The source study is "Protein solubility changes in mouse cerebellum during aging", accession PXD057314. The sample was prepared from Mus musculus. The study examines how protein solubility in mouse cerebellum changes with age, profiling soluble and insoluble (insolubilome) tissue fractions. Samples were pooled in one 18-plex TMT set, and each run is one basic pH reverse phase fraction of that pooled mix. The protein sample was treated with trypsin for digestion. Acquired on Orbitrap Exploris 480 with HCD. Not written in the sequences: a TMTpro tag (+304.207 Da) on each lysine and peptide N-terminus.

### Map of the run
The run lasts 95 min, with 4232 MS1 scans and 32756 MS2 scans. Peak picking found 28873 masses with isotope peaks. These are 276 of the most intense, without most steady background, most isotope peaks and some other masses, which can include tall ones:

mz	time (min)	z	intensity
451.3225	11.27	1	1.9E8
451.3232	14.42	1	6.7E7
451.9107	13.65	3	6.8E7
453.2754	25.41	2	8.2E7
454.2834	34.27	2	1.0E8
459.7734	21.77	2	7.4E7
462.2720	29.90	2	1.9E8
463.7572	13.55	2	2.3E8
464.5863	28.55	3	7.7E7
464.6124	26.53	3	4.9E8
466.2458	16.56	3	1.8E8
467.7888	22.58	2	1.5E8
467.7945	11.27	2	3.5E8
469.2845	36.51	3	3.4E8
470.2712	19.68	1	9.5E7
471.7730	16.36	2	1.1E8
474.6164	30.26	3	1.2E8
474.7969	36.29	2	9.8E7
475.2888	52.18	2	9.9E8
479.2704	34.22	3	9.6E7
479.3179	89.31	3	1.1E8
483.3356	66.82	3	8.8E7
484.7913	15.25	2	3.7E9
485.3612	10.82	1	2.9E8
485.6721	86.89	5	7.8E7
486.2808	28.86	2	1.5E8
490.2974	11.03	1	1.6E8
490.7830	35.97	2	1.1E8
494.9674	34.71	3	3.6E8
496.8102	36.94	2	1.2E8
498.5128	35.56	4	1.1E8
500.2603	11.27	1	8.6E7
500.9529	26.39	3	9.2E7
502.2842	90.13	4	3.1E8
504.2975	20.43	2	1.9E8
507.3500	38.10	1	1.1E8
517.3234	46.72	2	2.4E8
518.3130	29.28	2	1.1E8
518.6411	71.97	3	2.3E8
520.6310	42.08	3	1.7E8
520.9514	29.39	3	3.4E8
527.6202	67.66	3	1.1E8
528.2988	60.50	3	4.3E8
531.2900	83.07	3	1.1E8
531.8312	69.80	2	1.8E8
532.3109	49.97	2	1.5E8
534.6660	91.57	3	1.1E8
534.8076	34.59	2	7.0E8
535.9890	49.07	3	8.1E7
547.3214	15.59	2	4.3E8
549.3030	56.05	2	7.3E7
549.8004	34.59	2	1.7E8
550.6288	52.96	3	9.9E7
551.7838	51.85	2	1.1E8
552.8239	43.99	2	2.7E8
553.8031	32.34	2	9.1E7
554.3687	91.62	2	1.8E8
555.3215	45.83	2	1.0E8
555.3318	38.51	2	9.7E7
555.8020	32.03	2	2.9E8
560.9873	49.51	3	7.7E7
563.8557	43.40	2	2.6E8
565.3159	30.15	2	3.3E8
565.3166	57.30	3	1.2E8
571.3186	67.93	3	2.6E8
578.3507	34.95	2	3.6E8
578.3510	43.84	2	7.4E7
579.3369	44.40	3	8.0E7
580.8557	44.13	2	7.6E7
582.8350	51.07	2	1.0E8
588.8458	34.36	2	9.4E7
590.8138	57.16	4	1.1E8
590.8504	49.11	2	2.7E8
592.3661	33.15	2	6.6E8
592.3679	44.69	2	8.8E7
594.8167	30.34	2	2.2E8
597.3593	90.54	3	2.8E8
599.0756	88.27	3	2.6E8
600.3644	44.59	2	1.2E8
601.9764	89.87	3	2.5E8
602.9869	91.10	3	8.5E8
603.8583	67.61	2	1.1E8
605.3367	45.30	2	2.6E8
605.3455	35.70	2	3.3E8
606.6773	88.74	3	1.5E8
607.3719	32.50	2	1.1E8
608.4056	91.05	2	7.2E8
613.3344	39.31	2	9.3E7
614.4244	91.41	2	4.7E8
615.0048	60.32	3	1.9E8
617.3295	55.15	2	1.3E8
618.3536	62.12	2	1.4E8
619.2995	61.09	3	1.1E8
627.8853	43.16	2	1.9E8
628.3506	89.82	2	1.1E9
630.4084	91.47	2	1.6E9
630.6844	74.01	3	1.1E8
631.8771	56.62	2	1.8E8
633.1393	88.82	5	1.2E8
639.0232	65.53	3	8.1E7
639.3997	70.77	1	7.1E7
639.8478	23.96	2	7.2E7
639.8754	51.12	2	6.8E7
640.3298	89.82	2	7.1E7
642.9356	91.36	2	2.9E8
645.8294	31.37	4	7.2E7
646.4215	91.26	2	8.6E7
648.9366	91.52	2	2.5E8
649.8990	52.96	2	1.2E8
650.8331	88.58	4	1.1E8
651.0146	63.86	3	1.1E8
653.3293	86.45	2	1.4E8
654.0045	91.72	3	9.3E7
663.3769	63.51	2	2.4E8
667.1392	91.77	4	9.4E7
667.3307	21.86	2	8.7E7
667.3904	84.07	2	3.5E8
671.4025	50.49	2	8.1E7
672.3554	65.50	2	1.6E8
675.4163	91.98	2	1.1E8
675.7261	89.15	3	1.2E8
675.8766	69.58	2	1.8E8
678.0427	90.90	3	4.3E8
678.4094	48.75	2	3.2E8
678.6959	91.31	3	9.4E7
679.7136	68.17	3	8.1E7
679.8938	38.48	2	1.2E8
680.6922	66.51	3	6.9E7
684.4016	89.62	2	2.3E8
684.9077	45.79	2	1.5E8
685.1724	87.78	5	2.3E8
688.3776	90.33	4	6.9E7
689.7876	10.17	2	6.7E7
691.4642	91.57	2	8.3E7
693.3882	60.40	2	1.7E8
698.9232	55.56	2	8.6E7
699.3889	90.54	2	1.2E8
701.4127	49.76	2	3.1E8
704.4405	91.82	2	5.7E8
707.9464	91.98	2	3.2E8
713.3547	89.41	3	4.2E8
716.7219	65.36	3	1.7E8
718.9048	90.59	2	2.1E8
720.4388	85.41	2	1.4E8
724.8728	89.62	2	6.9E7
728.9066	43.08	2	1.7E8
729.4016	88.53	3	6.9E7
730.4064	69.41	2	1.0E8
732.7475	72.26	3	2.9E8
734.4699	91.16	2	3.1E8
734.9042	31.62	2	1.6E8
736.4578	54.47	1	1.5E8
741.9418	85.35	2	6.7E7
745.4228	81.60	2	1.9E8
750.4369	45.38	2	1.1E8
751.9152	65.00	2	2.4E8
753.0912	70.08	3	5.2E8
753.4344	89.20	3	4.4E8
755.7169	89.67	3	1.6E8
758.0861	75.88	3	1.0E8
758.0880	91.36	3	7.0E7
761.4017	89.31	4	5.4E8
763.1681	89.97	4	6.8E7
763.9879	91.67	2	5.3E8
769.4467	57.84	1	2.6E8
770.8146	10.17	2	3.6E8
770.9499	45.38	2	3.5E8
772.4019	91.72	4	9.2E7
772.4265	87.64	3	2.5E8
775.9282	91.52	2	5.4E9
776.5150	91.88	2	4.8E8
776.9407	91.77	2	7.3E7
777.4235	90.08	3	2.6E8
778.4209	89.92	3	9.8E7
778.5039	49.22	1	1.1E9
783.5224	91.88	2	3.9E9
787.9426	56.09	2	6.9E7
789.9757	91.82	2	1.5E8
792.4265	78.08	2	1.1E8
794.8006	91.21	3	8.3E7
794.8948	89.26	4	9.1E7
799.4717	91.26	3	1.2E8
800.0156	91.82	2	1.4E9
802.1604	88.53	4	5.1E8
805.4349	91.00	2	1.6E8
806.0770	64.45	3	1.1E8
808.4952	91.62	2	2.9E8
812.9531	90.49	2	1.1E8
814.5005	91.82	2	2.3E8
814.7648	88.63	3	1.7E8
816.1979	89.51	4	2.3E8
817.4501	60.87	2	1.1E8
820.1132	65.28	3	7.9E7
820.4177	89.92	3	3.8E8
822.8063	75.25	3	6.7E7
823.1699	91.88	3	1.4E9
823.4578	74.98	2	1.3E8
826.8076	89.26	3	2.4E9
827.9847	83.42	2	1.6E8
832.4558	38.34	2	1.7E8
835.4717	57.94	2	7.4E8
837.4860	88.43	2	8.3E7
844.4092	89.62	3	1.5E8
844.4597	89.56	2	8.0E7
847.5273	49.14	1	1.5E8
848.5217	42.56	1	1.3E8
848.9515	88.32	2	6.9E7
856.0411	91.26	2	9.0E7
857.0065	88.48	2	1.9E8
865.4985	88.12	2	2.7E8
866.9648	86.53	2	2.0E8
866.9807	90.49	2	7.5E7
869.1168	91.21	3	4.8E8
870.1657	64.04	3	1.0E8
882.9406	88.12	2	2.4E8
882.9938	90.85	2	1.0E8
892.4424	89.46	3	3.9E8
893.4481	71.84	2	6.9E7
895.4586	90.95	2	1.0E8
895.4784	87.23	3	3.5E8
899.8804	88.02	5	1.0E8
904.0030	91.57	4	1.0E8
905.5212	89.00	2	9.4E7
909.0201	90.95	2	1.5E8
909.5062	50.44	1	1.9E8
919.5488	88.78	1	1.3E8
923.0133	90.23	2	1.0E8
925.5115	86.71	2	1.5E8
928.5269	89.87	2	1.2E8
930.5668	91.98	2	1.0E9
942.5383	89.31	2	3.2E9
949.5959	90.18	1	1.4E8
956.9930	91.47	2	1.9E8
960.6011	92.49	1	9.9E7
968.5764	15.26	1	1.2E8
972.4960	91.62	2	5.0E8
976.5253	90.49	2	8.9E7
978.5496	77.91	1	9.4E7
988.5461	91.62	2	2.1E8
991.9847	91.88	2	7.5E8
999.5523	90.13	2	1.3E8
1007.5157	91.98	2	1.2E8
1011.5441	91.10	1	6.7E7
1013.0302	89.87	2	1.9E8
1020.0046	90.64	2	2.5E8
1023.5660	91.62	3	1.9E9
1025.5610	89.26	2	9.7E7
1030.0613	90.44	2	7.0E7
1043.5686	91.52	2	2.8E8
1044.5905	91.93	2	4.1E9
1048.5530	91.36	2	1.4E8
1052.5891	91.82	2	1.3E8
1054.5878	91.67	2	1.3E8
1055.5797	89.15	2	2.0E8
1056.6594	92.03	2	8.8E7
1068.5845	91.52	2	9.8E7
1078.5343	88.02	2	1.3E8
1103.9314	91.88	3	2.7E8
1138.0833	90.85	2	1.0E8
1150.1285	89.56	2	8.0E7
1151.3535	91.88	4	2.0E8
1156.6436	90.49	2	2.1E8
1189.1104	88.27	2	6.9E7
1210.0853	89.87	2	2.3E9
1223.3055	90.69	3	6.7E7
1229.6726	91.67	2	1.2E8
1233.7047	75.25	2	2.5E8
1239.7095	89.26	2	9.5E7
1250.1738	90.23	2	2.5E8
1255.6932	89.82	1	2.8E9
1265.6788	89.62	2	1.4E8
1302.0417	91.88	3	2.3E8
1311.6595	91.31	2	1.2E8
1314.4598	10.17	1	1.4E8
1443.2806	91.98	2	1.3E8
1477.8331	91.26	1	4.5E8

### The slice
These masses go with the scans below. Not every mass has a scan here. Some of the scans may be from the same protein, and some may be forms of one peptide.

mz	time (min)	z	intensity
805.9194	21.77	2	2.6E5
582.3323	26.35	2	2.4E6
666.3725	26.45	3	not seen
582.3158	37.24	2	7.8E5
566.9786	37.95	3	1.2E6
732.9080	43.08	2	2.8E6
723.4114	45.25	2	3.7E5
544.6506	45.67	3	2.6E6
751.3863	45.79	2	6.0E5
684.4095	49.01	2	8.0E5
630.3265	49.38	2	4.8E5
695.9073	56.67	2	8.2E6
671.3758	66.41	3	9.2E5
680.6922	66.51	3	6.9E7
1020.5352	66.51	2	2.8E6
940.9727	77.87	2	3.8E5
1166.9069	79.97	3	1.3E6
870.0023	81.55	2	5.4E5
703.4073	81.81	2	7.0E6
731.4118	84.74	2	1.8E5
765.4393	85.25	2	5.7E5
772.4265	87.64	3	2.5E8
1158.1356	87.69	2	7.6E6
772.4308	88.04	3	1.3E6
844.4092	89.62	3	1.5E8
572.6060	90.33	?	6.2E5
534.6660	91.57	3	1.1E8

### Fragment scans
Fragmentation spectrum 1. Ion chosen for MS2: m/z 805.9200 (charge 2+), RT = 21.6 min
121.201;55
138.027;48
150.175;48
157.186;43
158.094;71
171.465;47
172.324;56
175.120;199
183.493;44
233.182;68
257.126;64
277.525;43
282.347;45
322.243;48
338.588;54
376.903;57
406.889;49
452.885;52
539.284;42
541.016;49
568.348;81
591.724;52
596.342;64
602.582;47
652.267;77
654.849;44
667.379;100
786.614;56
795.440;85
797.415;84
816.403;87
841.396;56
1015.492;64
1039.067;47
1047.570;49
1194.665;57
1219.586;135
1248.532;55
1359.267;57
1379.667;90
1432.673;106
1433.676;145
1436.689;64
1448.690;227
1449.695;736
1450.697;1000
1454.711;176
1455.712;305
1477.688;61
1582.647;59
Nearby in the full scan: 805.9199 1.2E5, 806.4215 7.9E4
Peaks accounted for: y1 = 175.120, y6 = 816.403, y8 = 1015.492, y10 = 1219.586, b3 = 596.342, b4 = 667.379, b5 = 795.440, y1-17 = 158.094, a3 = 568.348, parent-17^2 = 797.415
Peptide call: SGFAQQQQQER, 99%
Protein: Pericentrin (Pcnt, P48725)

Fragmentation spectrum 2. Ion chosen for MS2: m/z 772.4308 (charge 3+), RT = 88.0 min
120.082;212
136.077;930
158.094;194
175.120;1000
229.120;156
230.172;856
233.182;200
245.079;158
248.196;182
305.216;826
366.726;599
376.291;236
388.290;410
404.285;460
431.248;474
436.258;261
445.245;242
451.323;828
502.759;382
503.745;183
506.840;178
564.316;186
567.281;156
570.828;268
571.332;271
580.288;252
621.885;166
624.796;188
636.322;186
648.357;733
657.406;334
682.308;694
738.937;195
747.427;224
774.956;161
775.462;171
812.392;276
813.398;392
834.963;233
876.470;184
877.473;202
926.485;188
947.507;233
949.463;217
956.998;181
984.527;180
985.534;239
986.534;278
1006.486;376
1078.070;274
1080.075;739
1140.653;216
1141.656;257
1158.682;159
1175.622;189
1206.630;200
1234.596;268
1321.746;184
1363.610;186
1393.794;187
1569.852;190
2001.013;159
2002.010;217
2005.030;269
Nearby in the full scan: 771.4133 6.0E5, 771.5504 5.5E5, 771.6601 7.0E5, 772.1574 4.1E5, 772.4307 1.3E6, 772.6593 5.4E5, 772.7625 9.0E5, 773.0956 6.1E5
Peaks accounted for: y1 = 175.120, y5 = 580.288, y7 = 1140.653, y7^2 = 570.828, b1 = 404.285, b3 = 648.357, b4 = 747.427, b5 = 876.470, b6 = 947.507, b8 = 1175.622, y1-17 = 158.094, a1 = 376.291, imm. Y = 136.077, whole tag = 305.216, y7^2 13C = 571.332, b5 13C = 877.473, y7 13C = 1141.656
Peptide call: VEDVEALDQKGYNAR, 99%
Protein: Glycogen phosphorylase, brain form (Pygb, Q8CI94)

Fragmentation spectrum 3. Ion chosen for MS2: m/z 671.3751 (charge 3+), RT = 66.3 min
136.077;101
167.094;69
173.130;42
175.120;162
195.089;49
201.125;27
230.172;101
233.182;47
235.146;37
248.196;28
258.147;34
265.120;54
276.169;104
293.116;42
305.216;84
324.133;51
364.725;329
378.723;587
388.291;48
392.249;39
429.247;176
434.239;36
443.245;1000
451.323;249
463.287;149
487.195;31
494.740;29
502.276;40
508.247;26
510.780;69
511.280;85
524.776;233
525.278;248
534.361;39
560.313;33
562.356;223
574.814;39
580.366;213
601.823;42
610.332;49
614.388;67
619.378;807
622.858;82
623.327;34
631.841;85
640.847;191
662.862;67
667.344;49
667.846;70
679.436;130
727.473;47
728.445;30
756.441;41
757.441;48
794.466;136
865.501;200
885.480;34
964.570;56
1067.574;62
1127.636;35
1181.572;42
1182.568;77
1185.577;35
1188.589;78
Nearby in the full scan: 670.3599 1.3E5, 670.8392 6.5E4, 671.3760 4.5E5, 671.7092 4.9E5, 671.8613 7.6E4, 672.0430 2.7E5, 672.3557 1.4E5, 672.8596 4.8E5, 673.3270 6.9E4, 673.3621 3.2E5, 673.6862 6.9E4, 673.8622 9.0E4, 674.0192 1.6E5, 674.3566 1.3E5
Peaks accounted for: y1 = 451.323, y2 = 580.366, y3 = 679.436, y4 = 794.466, y5 = 865.501, y6 = 964.570, y7 = 1127.636, b1 = 392.249, b2 = 463.287, b3 = 562.356, b4 = 619.378, b5 = 756.441, b5^2 = 378.723, b6 = 885.480, b6^2 = 443.245, b7^2 = 524.776, b10^2 = 667.344, b6-18^2 = 434.239, a3 = 534.361, a5 = 728.445, internal-GH-28 = 167.094, internal-GH = 195.089, internal-EY-28 = 265.120, internal-EY = 293.116, internal-GHE = 324.133, internal-GHEY = 487.195, imm. Y = 136.077, whole tag = 305.216, b7^2 13C = 525.278, b10^2 13C = 667.846
Peptide call: SAVGHEYVADVEK, 99%
Protein: Hematopoietic lineage cell-specific protein (Hcls1, P49710)

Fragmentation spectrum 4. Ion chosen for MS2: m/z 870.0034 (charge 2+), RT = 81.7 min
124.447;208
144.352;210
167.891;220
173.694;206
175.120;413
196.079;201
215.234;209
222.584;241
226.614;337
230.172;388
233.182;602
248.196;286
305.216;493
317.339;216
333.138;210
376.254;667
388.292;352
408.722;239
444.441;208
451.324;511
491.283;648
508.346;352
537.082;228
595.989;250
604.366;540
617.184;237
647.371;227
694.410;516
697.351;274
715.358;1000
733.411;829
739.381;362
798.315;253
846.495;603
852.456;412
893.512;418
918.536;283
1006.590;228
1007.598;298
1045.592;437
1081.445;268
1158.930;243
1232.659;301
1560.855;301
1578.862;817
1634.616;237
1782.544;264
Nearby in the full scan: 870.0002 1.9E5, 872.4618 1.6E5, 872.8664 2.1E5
Peaks accounted for: y1 = 451.324, y2 = 508.346, y4 = 694.410, y6 = 893.512, y7 = 1006.590, b1 = 376.254, b2 = 491.283, b3 = 604.366, b4 = 733.411, b5 = 846.495, b7 = 1045.592, whole tag = 305.216
Peptide call: ADLELAQGEGK, 99%
Protein: Pericentrin (Pcnt, P48725)

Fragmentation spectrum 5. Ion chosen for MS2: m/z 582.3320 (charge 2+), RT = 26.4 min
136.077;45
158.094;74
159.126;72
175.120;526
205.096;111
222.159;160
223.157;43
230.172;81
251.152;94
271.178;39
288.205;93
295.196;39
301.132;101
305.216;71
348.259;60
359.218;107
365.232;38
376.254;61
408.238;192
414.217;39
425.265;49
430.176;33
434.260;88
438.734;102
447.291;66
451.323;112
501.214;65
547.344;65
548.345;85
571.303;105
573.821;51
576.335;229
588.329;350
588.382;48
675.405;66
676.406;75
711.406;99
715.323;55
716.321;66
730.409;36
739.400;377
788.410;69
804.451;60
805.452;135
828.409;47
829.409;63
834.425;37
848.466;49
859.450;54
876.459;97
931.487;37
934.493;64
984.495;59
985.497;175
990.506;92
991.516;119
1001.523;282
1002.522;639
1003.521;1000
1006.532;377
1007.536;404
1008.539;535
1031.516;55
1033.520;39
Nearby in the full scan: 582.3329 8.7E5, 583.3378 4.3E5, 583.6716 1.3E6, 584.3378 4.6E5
Peaks accounted for: y1 = 175.120, y2 = 288.205, y3 = 425.265, y4 = 588.329, y6 = 788.410, b1 = 376.254, b2 = 447.291, b3 = 576.335, b4 = 739.400, b5 = 876.459, b5^2 = 438.734, y1-17 = 158.094, y2-17 = 271.178, y3-17 = 408.238, y4-17 = 571.303, a1 = 348.259, a3 = 548.345, a4 = 711.406, a5 = 848.466, parent-17^2 = 573.821, internal-YHL = 414.217, internal-EYH = 430.176, internal-AEYH = 501.214, imm. Y = 136.077, whole tag = 305.216
Peptide call: AAEYHLR, 99%
Protein: G-protein-signaling modulator 1 (Gpsm1, Q6IR34)

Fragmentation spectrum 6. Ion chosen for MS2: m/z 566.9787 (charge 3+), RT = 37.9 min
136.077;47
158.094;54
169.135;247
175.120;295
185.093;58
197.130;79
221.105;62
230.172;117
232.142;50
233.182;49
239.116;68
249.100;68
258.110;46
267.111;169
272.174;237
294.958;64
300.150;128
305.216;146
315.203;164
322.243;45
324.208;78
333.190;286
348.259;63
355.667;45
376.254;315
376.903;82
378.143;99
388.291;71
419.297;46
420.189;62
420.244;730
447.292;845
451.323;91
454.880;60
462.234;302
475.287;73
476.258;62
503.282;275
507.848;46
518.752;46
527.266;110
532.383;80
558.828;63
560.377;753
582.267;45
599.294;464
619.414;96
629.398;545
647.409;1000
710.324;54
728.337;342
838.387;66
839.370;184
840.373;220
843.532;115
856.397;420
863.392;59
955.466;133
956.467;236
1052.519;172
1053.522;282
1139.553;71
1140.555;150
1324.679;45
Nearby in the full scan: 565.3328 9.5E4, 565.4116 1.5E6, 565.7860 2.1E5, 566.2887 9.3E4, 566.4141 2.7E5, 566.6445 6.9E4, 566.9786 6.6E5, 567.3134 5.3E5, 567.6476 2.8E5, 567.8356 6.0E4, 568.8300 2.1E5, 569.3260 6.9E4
Peaks accounted for: y1 = 175.120, y2 = 232.142, y3 = 333.190, y4 = 462.234, y5 = 599.294, y5^2 = 300.150, y6 = 728.337, y7 = 856.397, y8 = 955.466, y9 = 1052.519, y10 = 1139.553, b1 = 376.254, b2 = 447.292, b3 = 560.377, b4 = 647.409, b6 = 843.532, y1-17 = 158.094, y5-17 = 582.267, y6-18 = 710.324, y6-18^2 = 355.667, y7-18 = 838.387, y7-17 = 839.370, y7-17^2 = 420.189, b4-18 = 629.398, a1 = 348.259, a2 = 419.297, a3 = 532.383, a4 = 619.414, internal-PV-28 = 169.135, internal-SP = 185.093, internal-PV = 197.130, internal-EH-28 = 239.116, internal-EH-18 = 249.100, internal-QE = 258.110, internal-EH = 267.111, whole tag = 305.216
Peptide call: AALSPVQEHETGR, 99%
Protein: Microtubule-associated serine/threonine-protein kinase 1 (Mast1, Q9R1L5)

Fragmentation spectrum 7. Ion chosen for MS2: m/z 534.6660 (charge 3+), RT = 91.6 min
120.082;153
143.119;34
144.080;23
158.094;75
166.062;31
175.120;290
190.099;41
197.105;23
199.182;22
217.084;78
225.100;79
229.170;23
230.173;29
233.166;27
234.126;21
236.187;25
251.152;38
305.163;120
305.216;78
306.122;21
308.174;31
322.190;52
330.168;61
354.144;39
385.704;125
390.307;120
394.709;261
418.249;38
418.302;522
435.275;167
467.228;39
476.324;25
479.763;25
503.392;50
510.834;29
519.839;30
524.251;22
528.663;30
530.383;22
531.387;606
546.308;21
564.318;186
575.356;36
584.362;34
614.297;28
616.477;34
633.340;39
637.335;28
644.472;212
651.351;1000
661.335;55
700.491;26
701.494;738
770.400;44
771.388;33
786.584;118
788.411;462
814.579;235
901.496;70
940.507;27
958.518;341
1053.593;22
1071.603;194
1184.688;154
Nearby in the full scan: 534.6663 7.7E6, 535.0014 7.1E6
Peaks accounted for: y1 = 175.120, y2 = 322.190, y3 = 435.275, y4 = 564.318, y5 = 651.351, y6 = 788.411, y6^2 = 394.709, y7 = 901.496, y8 = 958.518, y8^2 = 479.763, y9 = 1071.603, y10 = 1184.688, b1 = 418.302, b2 = 531.387, b3 = 644.472, b4 = 701.494, b5 = 814.579, b6^2 = 476.324, b7^2 = 519.839, b8^2 = 584.362, y1-17 = 158.094, y2-17 = 305.163, y3-17 = 418.249, y4-18 = 546.308, y5-18 = 633.340, y6-18 = 770.400, y6-17 = 771.388, y6-18^2 = 385.704, y8-18 = 940.507, y9-18 = 1053.593, b7-18^2 = 510.834, b8-18^2 = 575.356, a1 = 390.307, a2 = 503.392, a3 = 616.477, a5 = 786.584, parent-18^3 = 528.663, internal-HS-28 = 197.105, internal-SE = 217.084, internal-HS = 225.100, internal-LH = 251.152, internal-GLH = 308.174, internal-SEL = 330.168, internal-HSE = 354.144, internal-LHSE = 467.228, imm. F = 120.082, whole tag = 305.216
Peptide call: LLLGLHSELFR, 99%
Protein: BTB/POZ domain-containing protein 17 (Btbd17, Q9DB72)

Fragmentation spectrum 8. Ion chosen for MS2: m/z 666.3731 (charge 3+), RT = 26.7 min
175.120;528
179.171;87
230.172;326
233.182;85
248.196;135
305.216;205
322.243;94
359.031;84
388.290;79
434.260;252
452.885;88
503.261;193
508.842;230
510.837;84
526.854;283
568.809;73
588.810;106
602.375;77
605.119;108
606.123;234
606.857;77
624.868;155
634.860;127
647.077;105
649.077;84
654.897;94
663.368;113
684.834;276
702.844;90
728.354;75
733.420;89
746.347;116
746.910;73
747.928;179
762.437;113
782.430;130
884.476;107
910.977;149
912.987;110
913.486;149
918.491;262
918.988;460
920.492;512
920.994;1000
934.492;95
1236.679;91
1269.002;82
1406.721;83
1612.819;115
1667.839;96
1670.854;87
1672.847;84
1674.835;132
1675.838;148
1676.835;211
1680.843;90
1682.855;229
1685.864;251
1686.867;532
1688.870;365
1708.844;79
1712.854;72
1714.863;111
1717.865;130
Peaks accounted for: y1 = 175.120, y4 = 503.261, y7 = 746.347, y12^2 = 746.910, y13^2 = 782.430, b1 = 434.260, b4 = 663.368, b5 = 762.437, b8^2 = 654.897, b10^2 = 747.928, whole tag = 305.216
Peptide call: EAGTVGKGGEQAER, 99%
Protein: Ketosamine-3-kinase (Fn3krp, Q8K274)

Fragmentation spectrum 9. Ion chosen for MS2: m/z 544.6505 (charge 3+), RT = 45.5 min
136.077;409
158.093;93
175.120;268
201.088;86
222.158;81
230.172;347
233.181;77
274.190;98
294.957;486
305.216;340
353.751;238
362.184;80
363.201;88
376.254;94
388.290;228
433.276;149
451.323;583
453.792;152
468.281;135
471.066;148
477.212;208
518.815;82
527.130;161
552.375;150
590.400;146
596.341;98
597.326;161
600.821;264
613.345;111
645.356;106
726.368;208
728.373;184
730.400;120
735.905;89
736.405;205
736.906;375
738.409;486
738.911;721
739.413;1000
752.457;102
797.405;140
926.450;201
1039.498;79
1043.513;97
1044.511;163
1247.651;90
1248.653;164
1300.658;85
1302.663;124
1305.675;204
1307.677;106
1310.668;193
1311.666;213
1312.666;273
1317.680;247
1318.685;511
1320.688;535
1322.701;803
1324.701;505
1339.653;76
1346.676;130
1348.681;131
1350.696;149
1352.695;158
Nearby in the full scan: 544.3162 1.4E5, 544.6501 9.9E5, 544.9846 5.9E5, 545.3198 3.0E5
Peaks accounted for: y1 = 451.323, y3^2 = 353.751, y5^2 = 453.792, b1 = 468.281, b2 = 597.326, b3 = 726.368, b4 = 797.405, b5 = 926.450, y2-17 = 590.400, imm. Y = 136.077, whole tag = 305.216
Peptide call: YEEAEVRK, 99%
Protein: Ubiquitin carboxyl-terminal hydrolase 8 (Usp8, Q80U87)

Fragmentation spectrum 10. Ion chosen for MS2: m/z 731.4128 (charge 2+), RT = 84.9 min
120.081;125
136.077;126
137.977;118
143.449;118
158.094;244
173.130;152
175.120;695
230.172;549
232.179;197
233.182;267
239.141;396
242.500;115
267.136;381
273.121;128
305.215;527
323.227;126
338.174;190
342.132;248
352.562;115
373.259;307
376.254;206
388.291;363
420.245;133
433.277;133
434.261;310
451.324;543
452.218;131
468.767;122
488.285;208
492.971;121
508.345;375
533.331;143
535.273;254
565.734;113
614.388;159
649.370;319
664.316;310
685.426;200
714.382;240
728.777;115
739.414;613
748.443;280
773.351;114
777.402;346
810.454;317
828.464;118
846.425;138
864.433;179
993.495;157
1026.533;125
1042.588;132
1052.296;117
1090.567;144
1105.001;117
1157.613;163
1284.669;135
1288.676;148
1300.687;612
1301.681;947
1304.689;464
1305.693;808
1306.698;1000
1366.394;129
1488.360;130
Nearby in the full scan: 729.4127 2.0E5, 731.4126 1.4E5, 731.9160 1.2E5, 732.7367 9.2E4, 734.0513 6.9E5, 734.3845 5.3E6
Peaks accounted for: y1 = 451.324, y3 = 685.426, y6 = 1042.588, b1 = 420.245, b2 = 535.273, b3 = 664.316, b4 = 777.402, b5 = 864.433, b5-18 = 846.425, b6-18 = 993.495, imm. F = 120.081, whole tag = 305.215
Peptide call: DDELSFK, 75%; or DDEISFK, 15%
Mass alone cannot separate the I and L versions.
Protein: Abl interactor 1 (Abi1, Q8CBW3) (or a close relative)

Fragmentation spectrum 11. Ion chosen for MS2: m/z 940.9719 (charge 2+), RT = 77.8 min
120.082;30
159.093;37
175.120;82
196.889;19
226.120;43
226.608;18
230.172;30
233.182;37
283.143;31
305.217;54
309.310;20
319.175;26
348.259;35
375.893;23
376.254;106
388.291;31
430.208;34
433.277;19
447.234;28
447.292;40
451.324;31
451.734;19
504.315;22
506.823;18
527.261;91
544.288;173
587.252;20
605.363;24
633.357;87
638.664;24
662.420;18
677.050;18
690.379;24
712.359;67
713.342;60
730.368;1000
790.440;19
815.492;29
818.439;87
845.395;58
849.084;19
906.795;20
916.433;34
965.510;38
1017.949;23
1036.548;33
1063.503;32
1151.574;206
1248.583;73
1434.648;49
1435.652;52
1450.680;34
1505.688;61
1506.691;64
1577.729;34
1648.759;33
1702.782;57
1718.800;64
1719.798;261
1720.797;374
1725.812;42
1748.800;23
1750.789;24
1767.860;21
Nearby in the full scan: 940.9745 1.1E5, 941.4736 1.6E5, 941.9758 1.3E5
Peaks accounted for: y1 = 175.120, y3 = 319.175, y4 = 447.234, y5 = 544.288, y6 = 730.368, y7 = 845.395, y8 = 916.433, y9 = 1063.503, y11 = 1248.583, y13 = 1434.648, y14 = 1505.688, b1 = 376.254, b2 = 447.292, b3 = 504.315, b4 = 633.357, b5 = 690.379, b6 = 818.439, b7 = 965.510, b8 = 1036.548, b9 = 1151.574, y4-17 = 430.208, y5-17 = 527.261, y6-18 = 712.359, y6-17 = 713.342, a1 = 348.259, a4 = 605.363, a6 = 790.440, internal-PQ = 226.120, internal-PQG = 283.143, imm. F = 120.082, imm. W = 159.093, whole tag = 305.217, y13 13C = 1435.652, y14 13C = 1506.691
Peptide call: AAGEGQFADWPQGSR, 99%
Protein: IgE-binding protein (Iap, P03975)

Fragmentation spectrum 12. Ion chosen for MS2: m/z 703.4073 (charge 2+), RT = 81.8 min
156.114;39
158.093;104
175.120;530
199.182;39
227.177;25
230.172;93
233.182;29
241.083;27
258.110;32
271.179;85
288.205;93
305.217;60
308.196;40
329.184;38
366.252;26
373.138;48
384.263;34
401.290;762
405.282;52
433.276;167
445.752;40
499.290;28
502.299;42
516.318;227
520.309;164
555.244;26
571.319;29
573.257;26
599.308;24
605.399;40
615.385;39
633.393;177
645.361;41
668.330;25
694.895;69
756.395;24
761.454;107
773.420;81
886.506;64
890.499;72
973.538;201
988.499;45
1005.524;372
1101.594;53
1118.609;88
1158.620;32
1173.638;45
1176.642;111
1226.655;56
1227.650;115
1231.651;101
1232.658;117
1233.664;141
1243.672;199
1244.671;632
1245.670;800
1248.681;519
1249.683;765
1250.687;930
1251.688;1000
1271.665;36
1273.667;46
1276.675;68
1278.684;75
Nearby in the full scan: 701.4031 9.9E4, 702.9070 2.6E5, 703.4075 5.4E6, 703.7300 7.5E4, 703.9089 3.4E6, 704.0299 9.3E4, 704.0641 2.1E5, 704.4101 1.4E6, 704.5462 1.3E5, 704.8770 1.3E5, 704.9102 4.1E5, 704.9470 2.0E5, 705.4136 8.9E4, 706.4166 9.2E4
Peaks accounted for: y1 = 175.120, y2 = 288.205, y3 = 401.290, y4 = 516.318, y5 = 645.361, y6 = 773.420, y7 = 886.506, y8 = 973.538, b1 = 433.276, b2 = 520.309, b3 = 633.393, b4 = 761.454, b5 = 890.499, b6 = 1005.524, b7 = 1118.609, y1-17 = 158.093, y2-17 = 271.179, y3-17 = 384.263, y4-17 = 499.290, y6-17 = 756.395, b2-18 = 502.299, b3-18 = 615.385, b6-17 = 988.499, a1 = 405.282, a3 = 605.399, parent-17^2 = 694.895, internal-SLQ = 329.184, internal-QED = 373.138, whole tag = 305.217
Peptide call: QSLQEDLLR, 99%
Protein: DNA mismatch repair protein Msh2 (Msh2, P43247)

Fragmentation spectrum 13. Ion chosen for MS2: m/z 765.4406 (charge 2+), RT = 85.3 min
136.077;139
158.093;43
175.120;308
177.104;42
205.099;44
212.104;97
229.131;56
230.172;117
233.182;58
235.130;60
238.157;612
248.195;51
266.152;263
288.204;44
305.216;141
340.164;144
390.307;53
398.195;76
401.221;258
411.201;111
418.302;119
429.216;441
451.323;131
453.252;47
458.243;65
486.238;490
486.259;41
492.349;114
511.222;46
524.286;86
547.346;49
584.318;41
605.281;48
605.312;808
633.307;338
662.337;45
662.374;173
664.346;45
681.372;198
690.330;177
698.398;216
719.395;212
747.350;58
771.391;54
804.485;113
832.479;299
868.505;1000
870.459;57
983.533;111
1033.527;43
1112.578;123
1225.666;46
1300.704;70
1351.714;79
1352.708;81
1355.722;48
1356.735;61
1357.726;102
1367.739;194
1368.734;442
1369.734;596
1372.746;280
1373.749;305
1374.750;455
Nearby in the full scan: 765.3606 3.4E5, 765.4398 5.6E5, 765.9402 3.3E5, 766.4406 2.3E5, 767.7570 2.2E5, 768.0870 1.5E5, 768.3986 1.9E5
Peaks accounted for: y1 = 175.120, y2 = 288.204, y6 = 698.398, y8 = 868.505, y9 = 983.533, y10 = 1112.578, b1 = 418.302, b2 = 547.346, b3 = 662.374, b4 = 719.395, b5 = 832.479, y1-17 = 158.093, y5-17 = 584.318, y6-17 = 681.372, a1 = 390.307, a5 = 804.485, internal-PNQ = 340.164, internal-PNQA = 411.201, internal-IPNQ = 453.252, internal-PNQAL = 524.286, whole tag = 305.216
Peptide call: LEDGIPNQALR, 99%
Protein: Cyclin-dependent kinase 20 (Cdk20, Q9JHU3)

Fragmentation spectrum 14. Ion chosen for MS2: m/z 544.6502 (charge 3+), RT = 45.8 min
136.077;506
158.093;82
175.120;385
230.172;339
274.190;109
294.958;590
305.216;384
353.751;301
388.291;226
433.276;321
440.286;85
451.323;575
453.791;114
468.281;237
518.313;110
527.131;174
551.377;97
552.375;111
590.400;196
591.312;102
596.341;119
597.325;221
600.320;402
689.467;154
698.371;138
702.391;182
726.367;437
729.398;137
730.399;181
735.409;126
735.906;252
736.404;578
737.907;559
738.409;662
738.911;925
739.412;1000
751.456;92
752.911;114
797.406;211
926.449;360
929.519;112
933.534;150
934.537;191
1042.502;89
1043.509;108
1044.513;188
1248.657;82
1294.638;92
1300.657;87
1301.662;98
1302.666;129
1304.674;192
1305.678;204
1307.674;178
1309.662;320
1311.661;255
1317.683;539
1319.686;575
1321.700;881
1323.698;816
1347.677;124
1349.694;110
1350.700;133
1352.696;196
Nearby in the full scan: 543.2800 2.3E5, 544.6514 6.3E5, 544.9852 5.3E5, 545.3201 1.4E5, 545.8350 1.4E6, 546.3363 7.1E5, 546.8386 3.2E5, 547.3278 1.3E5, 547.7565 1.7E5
The same precursor as scan 9 and at about the same time. Recurring here: that scan's b1, b2, b3, b4, b5, y1, y3^2 and y5^2.
Peaks accounted for: y1 = 451.323, y3^2 = 353.751, y5^2 = 453.791, y6^2 = 518.313, b1 = 468.281, b2 = 597.325, b3 = 726.367, b4 = 797.406, b5 = 926.449, b7^2 = 591.312, y2-17 = 590.400, y3-17 = 689.467, a1 = 440.286, a3 = 698.371, imm. Y = 136.077, whole tag = 305.216
Peptide call: YEEAEVRK, 99%
Protein: Ubiquitin carboxyl-terminal hydrolase 8 (Usp8, Q80U87)

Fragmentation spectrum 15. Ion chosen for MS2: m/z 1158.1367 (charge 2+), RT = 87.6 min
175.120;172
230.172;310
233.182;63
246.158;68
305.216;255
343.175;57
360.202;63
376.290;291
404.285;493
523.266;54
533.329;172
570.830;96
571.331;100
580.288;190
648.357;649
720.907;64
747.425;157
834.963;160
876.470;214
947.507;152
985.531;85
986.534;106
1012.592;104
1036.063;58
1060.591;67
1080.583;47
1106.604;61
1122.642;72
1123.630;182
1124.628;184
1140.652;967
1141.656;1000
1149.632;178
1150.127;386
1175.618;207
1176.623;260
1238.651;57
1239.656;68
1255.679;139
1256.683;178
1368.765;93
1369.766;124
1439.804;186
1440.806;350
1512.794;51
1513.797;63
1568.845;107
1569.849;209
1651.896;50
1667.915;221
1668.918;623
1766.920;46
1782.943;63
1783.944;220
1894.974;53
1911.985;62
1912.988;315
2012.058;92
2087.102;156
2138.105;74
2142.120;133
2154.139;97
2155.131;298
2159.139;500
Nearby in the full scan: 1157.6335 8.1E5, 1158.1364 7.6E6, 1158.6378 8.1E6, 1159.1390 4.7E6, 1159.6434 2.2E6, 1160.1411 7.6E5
Same neutral mass as scan 2, at another charge and at about the same time. The peaks in common include that scan's b4, b5, b6, b8, y1, y5, y7 and y7^2.
Peaks accounted for: y1 = 175.120, y2 = 246.158, y3 = 360.202, y4 = 523.266, y5 = 580.288, y6 = 1012.592, y7 = 1140.652, y7^2 = 570.830, y8 = 1255.679, y9 = 1368.765, y10 = 1439.804, y11 = 1568.845, y12 = 1667.915, y13 = 1782.943, y14 = 1911.985, b1 = 404.285, b2 = 533.329, b3 = 648.357, b4 = 747.425, b5 = 876.470, b6 = 947.507, b7 = 1060.591, b8 = 1175.618, y3-17 = 343.175, y7-17 = 1123.630, y8-17 = 1238.651, y14-17 = 1894.974, a1 = 376.290, parent-17^2 = 1149.632, whole tag = 305.216, y7^2 13C = 571.331, y7-17 13C = 1124.628, y7 13C = 1141.656, parent-17^2 13C = 1150.127, b8 13C = 1176.623, y8-17 13C = 1239.656, y8 13C = 1256.683, y9 13C = 1369.766
Peptide call: VEDVEALDQKGYNAR, 99%
Protein: Glycogen phosphorylase, brain form (Pygb, Q8CI94)

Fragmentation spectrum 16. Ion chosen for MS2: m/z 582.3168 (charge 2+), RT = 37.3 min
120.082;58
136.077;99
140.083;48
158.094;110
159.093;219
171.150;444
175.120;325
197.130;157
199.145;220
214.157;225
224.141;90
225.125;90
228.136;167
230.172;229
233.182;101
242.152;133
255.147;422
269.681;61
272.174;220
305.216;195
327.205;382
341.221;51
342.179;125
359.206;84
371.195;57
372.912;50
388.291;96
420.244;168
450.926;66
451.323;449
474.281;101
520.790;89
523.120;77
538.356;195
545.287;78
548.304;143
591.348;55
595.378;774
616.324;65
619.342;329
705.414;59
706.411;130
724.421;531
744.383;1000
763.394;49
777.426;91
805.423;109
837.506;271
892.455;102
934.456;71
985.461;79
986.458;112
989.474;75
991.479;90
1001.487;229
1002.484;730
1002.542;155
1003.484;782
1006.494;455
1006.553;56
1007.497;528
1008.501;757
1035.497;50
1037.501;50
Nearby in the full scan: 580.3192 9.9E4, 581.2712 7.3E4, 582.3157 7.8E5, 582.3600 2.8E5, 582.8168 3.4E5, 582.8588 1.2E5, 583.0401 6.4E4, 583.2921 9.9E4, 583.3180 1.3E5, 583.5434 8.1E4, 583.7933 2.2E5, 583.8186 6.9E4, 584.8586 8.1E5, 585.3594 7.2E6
Peaks accounted for: y1 = 175.120, y2 = 272.174, y3 = 359.206, y4 = 545.287, y5 = 616.324, y6 = 744.383, b1 = 420.244, b2 = 548.304, b3 = 619.342, b4 = 805.423, b5 = 892.455, y1-17 = 158.094, y2-17 = 255.147, y3-17 = 342.179, a3 = 591.348, a4 = 777.426, imm. W = 159.093, whole tag = 305.216
Peptide call: DQAWSPR, 99%
Protein: F-box only protein 10 (Fbxo10, Q7TQF2)

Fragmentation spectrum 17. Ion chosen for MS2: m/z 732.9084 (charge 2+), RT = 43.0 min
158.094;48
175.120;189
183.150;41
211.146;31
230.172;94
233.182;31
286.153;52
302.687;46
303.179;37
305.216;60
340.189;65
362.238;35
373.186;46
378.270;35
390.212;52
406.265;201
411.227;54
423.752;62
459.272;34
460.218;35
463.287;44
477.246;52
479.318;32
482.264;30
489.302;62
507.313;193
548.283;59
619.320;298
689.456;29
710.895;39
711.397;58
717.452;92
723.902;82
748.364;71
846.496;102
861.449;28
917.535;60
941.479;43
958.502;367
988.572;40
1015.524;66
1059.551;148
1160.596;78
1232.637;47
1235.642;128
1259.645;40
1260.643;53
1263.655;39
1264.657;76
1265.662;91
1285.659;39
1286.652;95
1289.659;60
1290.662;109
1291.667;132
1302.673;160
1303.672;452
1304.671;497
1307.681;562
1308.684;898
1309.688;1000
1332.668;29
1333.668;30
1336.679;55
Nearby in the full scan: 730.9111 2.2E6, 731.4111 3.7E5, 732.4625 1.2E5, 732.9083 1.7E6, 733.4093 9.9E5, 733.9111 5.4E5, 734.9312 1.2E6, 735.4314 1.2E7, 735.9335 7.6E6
Peaks accounted for: y1 = 175.120, y3 = 303.179, y4 = 390.212, y5 = 477.246, y6 = 548.283, y7 = 619.320, y8 = 748.364, y9 = 861.449, y10 = 958.502, y11 = 1059.551, b1 = 406.265, b2 = 507.313, b4 = 717.452, b5 = 846.496, b6 = 917.535, b7 = 988.572, y1-17 = 158.094, y3-17 = 286.153, y4-17 = 373.186, y5-17 = 460.218, y10-17 = 941.479, b2-18 = 489.302, a1 = 378.270, a2 = 479.318, a4 = 689.456, parent-18^2 = 723.902, internal-PIE = 340.189, internal-PIEA = 411.227, internal-PIEAA = 482.264, whole tag = 305.216
Peptide call: TTPIEAASSGAR, 99%
Protein: Hematopoietic lineage cell-specific protein (Hcls1, P49710)

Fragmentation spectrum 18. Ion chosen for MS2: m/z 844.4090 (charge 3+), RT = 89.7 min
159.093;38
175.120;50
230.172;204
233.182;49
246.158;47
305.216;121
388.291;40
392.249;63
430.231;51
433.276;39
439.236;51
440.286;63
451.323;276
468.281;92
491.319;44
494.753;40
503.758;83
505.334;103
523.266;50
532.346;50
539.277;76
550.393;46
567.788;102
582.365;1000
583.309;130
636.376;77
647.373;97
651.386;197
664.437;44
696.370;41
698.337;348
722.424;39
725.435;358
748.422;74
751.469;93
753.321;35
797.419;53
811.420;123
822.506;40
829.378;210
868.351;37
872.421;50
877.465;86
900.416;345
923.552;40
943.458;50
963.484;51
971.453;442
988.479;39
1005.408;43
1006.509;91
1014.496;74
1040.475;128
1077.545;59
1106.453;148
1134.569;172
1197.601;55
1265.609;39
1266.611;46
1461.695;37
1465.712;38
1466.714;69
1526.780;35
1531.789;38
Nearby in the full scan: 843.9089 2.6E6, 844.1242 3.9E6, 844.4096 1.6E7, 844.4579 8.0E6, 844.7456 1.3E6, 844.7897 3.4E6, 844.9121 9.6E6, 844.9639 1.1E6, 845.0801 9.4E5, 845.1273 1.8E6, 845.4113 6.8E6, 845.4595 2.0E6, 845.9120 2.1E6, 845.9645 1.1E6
Peaks accounted for: y1 = 175.120, y4 = 523.266, y6 = 753.321, y7 = 868.351, y8 = 1005.408, b1 = 468.281, b3 = 696.370, b4 = 797.419, a1 = 440.286, whole tag = 305.216
Peptide call: YNNTISELSSLHDDDSNFR, 90%
Protein: Immunoglobulin-like domain-containing receptor 2 (Ildr2, B5TVM2)

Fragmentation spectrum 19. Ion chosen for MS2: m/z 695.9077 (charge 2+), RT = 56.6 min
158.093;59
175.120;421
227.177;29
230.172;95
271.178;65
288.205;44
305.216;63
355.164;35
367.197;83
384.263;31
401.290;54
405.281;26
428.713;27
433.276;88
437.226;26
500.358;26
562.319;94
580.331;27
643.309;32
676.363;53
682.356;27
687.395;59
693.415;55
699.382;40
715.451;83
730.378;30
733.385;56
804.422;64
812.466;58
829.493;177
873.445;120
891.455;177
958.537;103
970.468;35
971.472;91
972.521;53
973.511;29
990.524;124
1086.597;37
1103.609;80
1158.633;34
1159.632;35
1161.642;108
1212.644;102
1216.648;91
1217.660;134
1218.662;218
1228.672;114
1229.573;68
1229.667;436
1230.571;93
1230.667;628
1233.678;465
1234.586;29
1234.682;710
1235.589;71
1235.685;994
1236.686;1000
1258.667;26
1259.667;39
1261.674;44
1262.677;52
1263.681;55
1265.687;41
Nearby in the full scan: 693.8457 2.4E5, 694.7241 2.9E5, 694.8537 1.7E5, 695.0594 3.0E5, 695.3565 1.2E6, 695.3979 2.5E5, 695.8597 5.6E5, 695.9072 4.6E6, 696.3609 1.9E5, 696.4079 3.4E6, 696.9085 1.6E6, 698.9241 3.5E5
Peaks accounted for: y1 = 175.120, y2 = 288.205, y3 = 401.290, y4 = 500.358, y7 = 715.451, y8 = 829.493, y9 = 958.537, b1 = 433.276, b2 = 562.319, b3 = 676.363, b4 = 733.385, b5 = 804.422, b6 = 891.455, b7 = 990.524, b8 = 1103.609, y1-17 = 158.093, y2-17 = 271.178, y3-17 = 384.263, y8-17 = 812.466, b6-18 = 873.445, b7-18 = 972.521, a1 = 405.281, parent-17^2 = 687.395, whole tag = 305.216
Peptide call: QENGASVILR, 99%
Protein: Elongation factor 1-delta (Eef1d, P57776)

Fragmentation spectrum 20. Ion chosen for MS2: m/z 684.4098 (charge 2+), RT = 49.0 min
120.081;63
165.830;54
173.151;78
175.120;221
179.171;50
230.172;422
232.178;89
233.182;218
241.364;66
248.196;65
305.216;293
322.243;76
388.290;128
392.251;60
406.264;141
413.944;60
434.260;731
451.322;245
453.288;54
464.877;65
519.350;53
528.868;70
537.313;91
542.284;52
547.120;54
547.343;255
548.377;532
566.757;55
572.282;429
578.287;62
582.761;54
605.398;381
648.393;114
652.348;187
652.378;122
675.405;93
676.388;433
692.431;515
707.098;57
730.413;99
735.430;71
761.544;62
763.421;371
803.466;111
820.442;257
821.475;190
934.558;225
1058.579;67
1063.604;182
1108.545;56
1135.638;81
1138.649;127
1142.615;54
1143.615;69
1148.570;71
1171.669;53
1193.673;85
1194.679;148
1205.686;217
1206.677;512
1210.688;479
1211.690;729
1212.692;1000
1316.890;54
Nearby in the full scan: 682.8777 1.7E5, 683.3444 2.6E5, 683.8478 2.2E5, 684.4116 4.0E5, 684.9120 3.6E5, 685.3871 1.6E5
Peaks accounted for: y1 = 451.322, y2 = 548.377, y3 = 605.398, y4 = 692.431, y5 = 821.475, y6 = 934.558, b1 = 434.260, b2 = 547.343, b3 = 676.388, b4 = 763.421, b5 = 820.442, y5-18 = 803.466, a1 = 406.264, a2 = 519.350, a3 = 648.393, a4 = 735.430, parent-18^2 = 675.405, whole tag = 305.216
Peptide call: ELESGPK, 99%
Protein: Hematopoietic lineage cell-specific protein (Hcls1, P49710)

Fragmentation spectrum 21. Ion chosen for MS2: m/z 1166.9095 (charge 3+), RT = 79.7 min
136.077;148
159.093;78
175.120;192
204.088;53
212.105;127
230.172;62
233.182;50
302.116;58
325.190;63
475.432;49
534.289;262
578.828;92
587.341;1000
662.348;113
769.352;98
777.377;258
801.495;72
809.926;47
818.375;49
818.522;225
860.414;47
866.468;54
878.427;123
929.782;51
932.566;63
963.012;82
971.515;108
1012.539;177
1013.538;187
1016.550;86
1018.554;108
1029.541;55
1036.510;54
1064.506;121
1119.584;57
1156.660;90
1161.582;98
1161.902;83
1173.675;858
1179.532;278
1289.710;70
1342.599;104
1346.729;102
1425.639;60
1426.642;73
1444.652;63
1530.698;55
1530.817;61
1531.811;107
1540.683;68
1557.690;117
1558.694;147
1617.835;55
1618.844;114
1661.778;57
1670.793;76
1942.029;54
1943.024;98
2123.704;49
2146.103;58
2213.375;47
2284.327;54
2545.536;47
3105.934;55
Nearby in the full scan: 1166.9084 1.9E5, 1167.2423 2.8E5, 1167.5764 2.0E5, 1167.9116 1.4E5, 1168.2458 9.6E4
Peaks accounted for: y1 = 175.120, y4 = 818.522, y5 = 932.566, y8 = 1173.675, y8^2 = 587.341, y12 = 1530.817, y13 = 1617.835, y16 = 1942.029, y16^2 = 971.515, b2 = 534.289, b3 = 662.348, b4 = 777.377, b5 = 878.427, b6 = 1064.506, b7 = 1179.532, b8 = 1342.599, b10 = 1557.690, y4-17 = 801.495, y8-17^2 = 578.828, b5-18 = 860.414, b9-18 = 1425.639, a6 = 1036.510, internal-NP = 212.105, internal-WD = 302.116, internal-PNL = 325.190, imm. Y = 136.077, imm. W = 159.093, b9-18 13C = 1426.642, y12 13C = 1531.811, b10 13C = 1558.694, y16 13C = 1943.024
Peptide call: NDQDTWDYTNPNLSGQGDPGSNPNKR, 99%
Protein: Heterogeneous nuclear ribonucleoprotein L (Hnrnpl, Q8R081)

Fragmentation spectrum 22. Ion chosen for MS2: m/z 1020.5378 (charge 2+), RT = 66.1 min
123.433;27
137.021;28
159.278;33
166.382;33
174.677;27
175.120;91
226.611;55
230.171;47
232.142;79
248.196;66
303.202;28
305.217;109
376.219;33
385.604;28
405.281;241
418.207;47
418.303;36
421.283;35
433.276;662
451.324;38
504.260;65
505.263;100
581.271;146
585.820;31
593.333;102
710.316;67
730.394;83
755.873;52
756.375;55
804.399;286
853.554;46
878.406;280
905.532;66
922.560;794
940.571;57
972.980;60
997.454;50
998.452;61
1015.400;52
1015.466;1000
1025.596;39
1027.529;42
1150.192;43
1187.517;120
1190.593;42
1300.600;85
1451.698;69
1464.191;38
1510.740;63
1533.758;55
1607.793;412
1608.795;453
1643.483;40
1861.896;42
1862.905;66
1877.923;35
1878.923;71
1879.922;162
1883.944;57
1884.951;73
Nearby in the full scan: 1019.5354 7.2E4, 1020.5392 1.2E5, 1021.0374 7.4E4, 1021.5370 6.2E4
Peaks accounted for: y1 = 175.120, y2 = 232.142, y4 = 418.207, y5 = 581.271, y6 = 710.316, y8 = 878.406, y9 = 1015.466, y11 = 1187.517, y12 = 1300.600, y14 = 1510.740, y14^2 = 755.873, y15 = 1607.793, y15^2 = 804.399, b1 = 433.276, b5 = 853.554, b7 = 1025.596, y9-18 = 997.454, a1 = 405.281, internal-PPLL = 421.283, internal-PPLLGD = 593.333, whole tag = 305.217, y14^2 13C = 756.375, y9-18 13C = 998.452, y15 13C = 1608.795
Peptide call: QPPLLGDHPAEYGEGR, 99%
Protein: a variant or close relative of Heterogeneous nuclear ribonucleoprotein L (Hnrnpl, Q8R081)

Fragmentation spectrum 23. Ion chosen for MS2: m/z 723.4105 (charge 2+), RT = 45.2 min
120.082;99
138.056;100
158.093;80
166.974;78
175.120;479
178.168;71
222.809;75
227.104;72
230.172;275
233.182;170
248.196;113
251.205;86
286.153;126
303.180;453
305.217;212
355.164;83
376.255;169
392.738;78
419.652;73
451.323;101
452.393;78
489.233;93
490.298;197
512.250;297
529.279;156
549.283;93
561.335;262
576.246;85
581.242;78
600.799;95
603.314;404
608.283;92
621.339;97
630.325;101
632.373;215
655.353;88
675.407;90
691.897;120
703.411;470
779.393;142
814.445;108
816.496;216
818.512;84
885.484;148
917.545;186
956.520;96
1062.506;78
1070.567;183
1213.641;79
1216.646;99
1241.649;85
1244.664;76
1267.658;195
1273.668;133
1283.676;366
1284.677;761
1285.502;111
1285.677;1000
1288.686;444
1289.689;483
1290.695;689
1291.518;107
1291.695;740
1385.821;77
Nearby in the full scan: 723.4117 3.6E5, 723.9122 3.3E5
Peaks accounted for: y1 = 175.120, y2 = 303.180, y4 = 529.279, y5 = 630.325, y7 = 814.445, y8 = 885.484, y9 = 956.520, y10 = 1070.567, b1 = 376.255, b2 = 490.298, b3 = 561.335, b4 = 632.373, b5 = 703.411, b6 = 816.496, b7 = 917.545, y1-17 = 158.093, y2-17 = 286.153, y4-17 = 512.250, internal-PEQ = 355.164, whole tag = 305.217
Peptide call: ANAAALTPEQR, 99%
Protein: IgE-binding protein (Iap, P03975)

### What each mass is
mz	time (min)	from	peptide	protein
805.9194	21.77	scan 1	SGFAQQQQQER	Pcnt
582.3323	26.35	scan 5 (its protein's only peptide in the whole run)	AAEYHLR	Gpsm1 (rests on one peptide)
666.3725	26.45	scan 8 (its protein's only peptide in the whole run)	EAGTVGKGGEQAER	Fn3krp (rests on one peptide)
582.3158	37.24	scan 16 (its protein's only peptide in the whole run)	DQAWSPR	Fbxo10 (rests on one peptide)
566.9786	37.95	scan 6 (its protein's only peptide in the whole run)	AALSPVQEHETGR	Mast1 (rests on one peptide)
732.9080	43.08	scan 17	TTPIEAASSGAR	Hcls1
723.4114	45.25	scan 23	ANAAALTPEQR	Iap
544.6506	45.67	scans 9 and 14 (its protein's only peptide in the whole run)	YEEAEVRK	Usp8 (rests on one peptide)
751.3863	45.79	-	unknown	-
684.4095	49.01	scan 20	ELESGPK	Hcls1
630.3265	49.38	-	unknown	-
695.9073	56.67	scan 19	QENGASVILR	Eef1d
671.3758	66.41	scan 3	SAVGHEYVADVEK	Hcls1
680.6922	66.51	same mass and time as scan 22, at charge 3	QPPLLGDHPAEYGEGR	a variant or close relative of Hnrnpl
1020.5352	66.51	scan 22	QPPLLGDHPAEYGEGR	a variant or close relative of Hnrnpl
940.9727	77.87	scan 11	AAGEGQFADWPQGSR	Iap
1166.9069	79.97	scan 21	NDQDTWDYTNPNLSGQGDPGSNPNKR	Hnrnpl
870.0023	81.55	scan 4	ADLELAQGEGK	Pcnt
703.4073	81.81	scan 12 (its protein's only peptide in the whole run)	QSLQEDLLR	Msh2 (rests on one peptide)
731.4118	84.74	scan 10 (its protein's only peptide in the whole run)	DDELSFK (I or L uncertain)	Abi1 (or a close relative) (rests on one peptide)
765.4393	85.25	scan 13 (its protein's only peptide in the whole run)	LEDGIPNQALR	Cdk20 (rests on one peptide)
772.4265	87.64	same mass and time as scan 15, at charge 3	VEDVEALDQKGYNAR	Pygb
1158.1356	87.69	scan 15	VEDVEALDQKGYNAR	Pygb
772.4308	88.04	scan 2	VEDVEALDQKGYNAR	Pygb
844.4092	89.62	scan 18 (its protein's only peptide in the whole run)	YNNTISELSSLHDDDSNFR	Ildr2 (rests on one peptide)
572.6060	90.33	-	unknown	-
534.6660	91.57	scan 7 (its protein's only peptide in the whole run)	LLLGLHSELFR	Btbd17 (rests on one peptide)

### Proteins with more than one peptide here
- Scans 1 and 4: 2 peptides of Pericentrin (Pcnt, P48725). These scans cover residues 379-389 and 920-930 of its 2898 residues.
- Scans 3, 17 and 20: 3 peptides of Hematopoietic lineage cell-specific protein (Hcls1, P49710). These scans cover residues 72-78, 97-109 and 225-236 of its 486 residues.
- Scans 11 and 23: 2 peptides of IgE-binding protein (Iap, P03975). These scans cover residues 155-169 and 303-313 of its 557 residues.
- Scans 21 and 22: 2 peptides of Heterogeneous nuclear ribonucleoprotein L (Hnrnpl, Q8R081) or of its close relatives.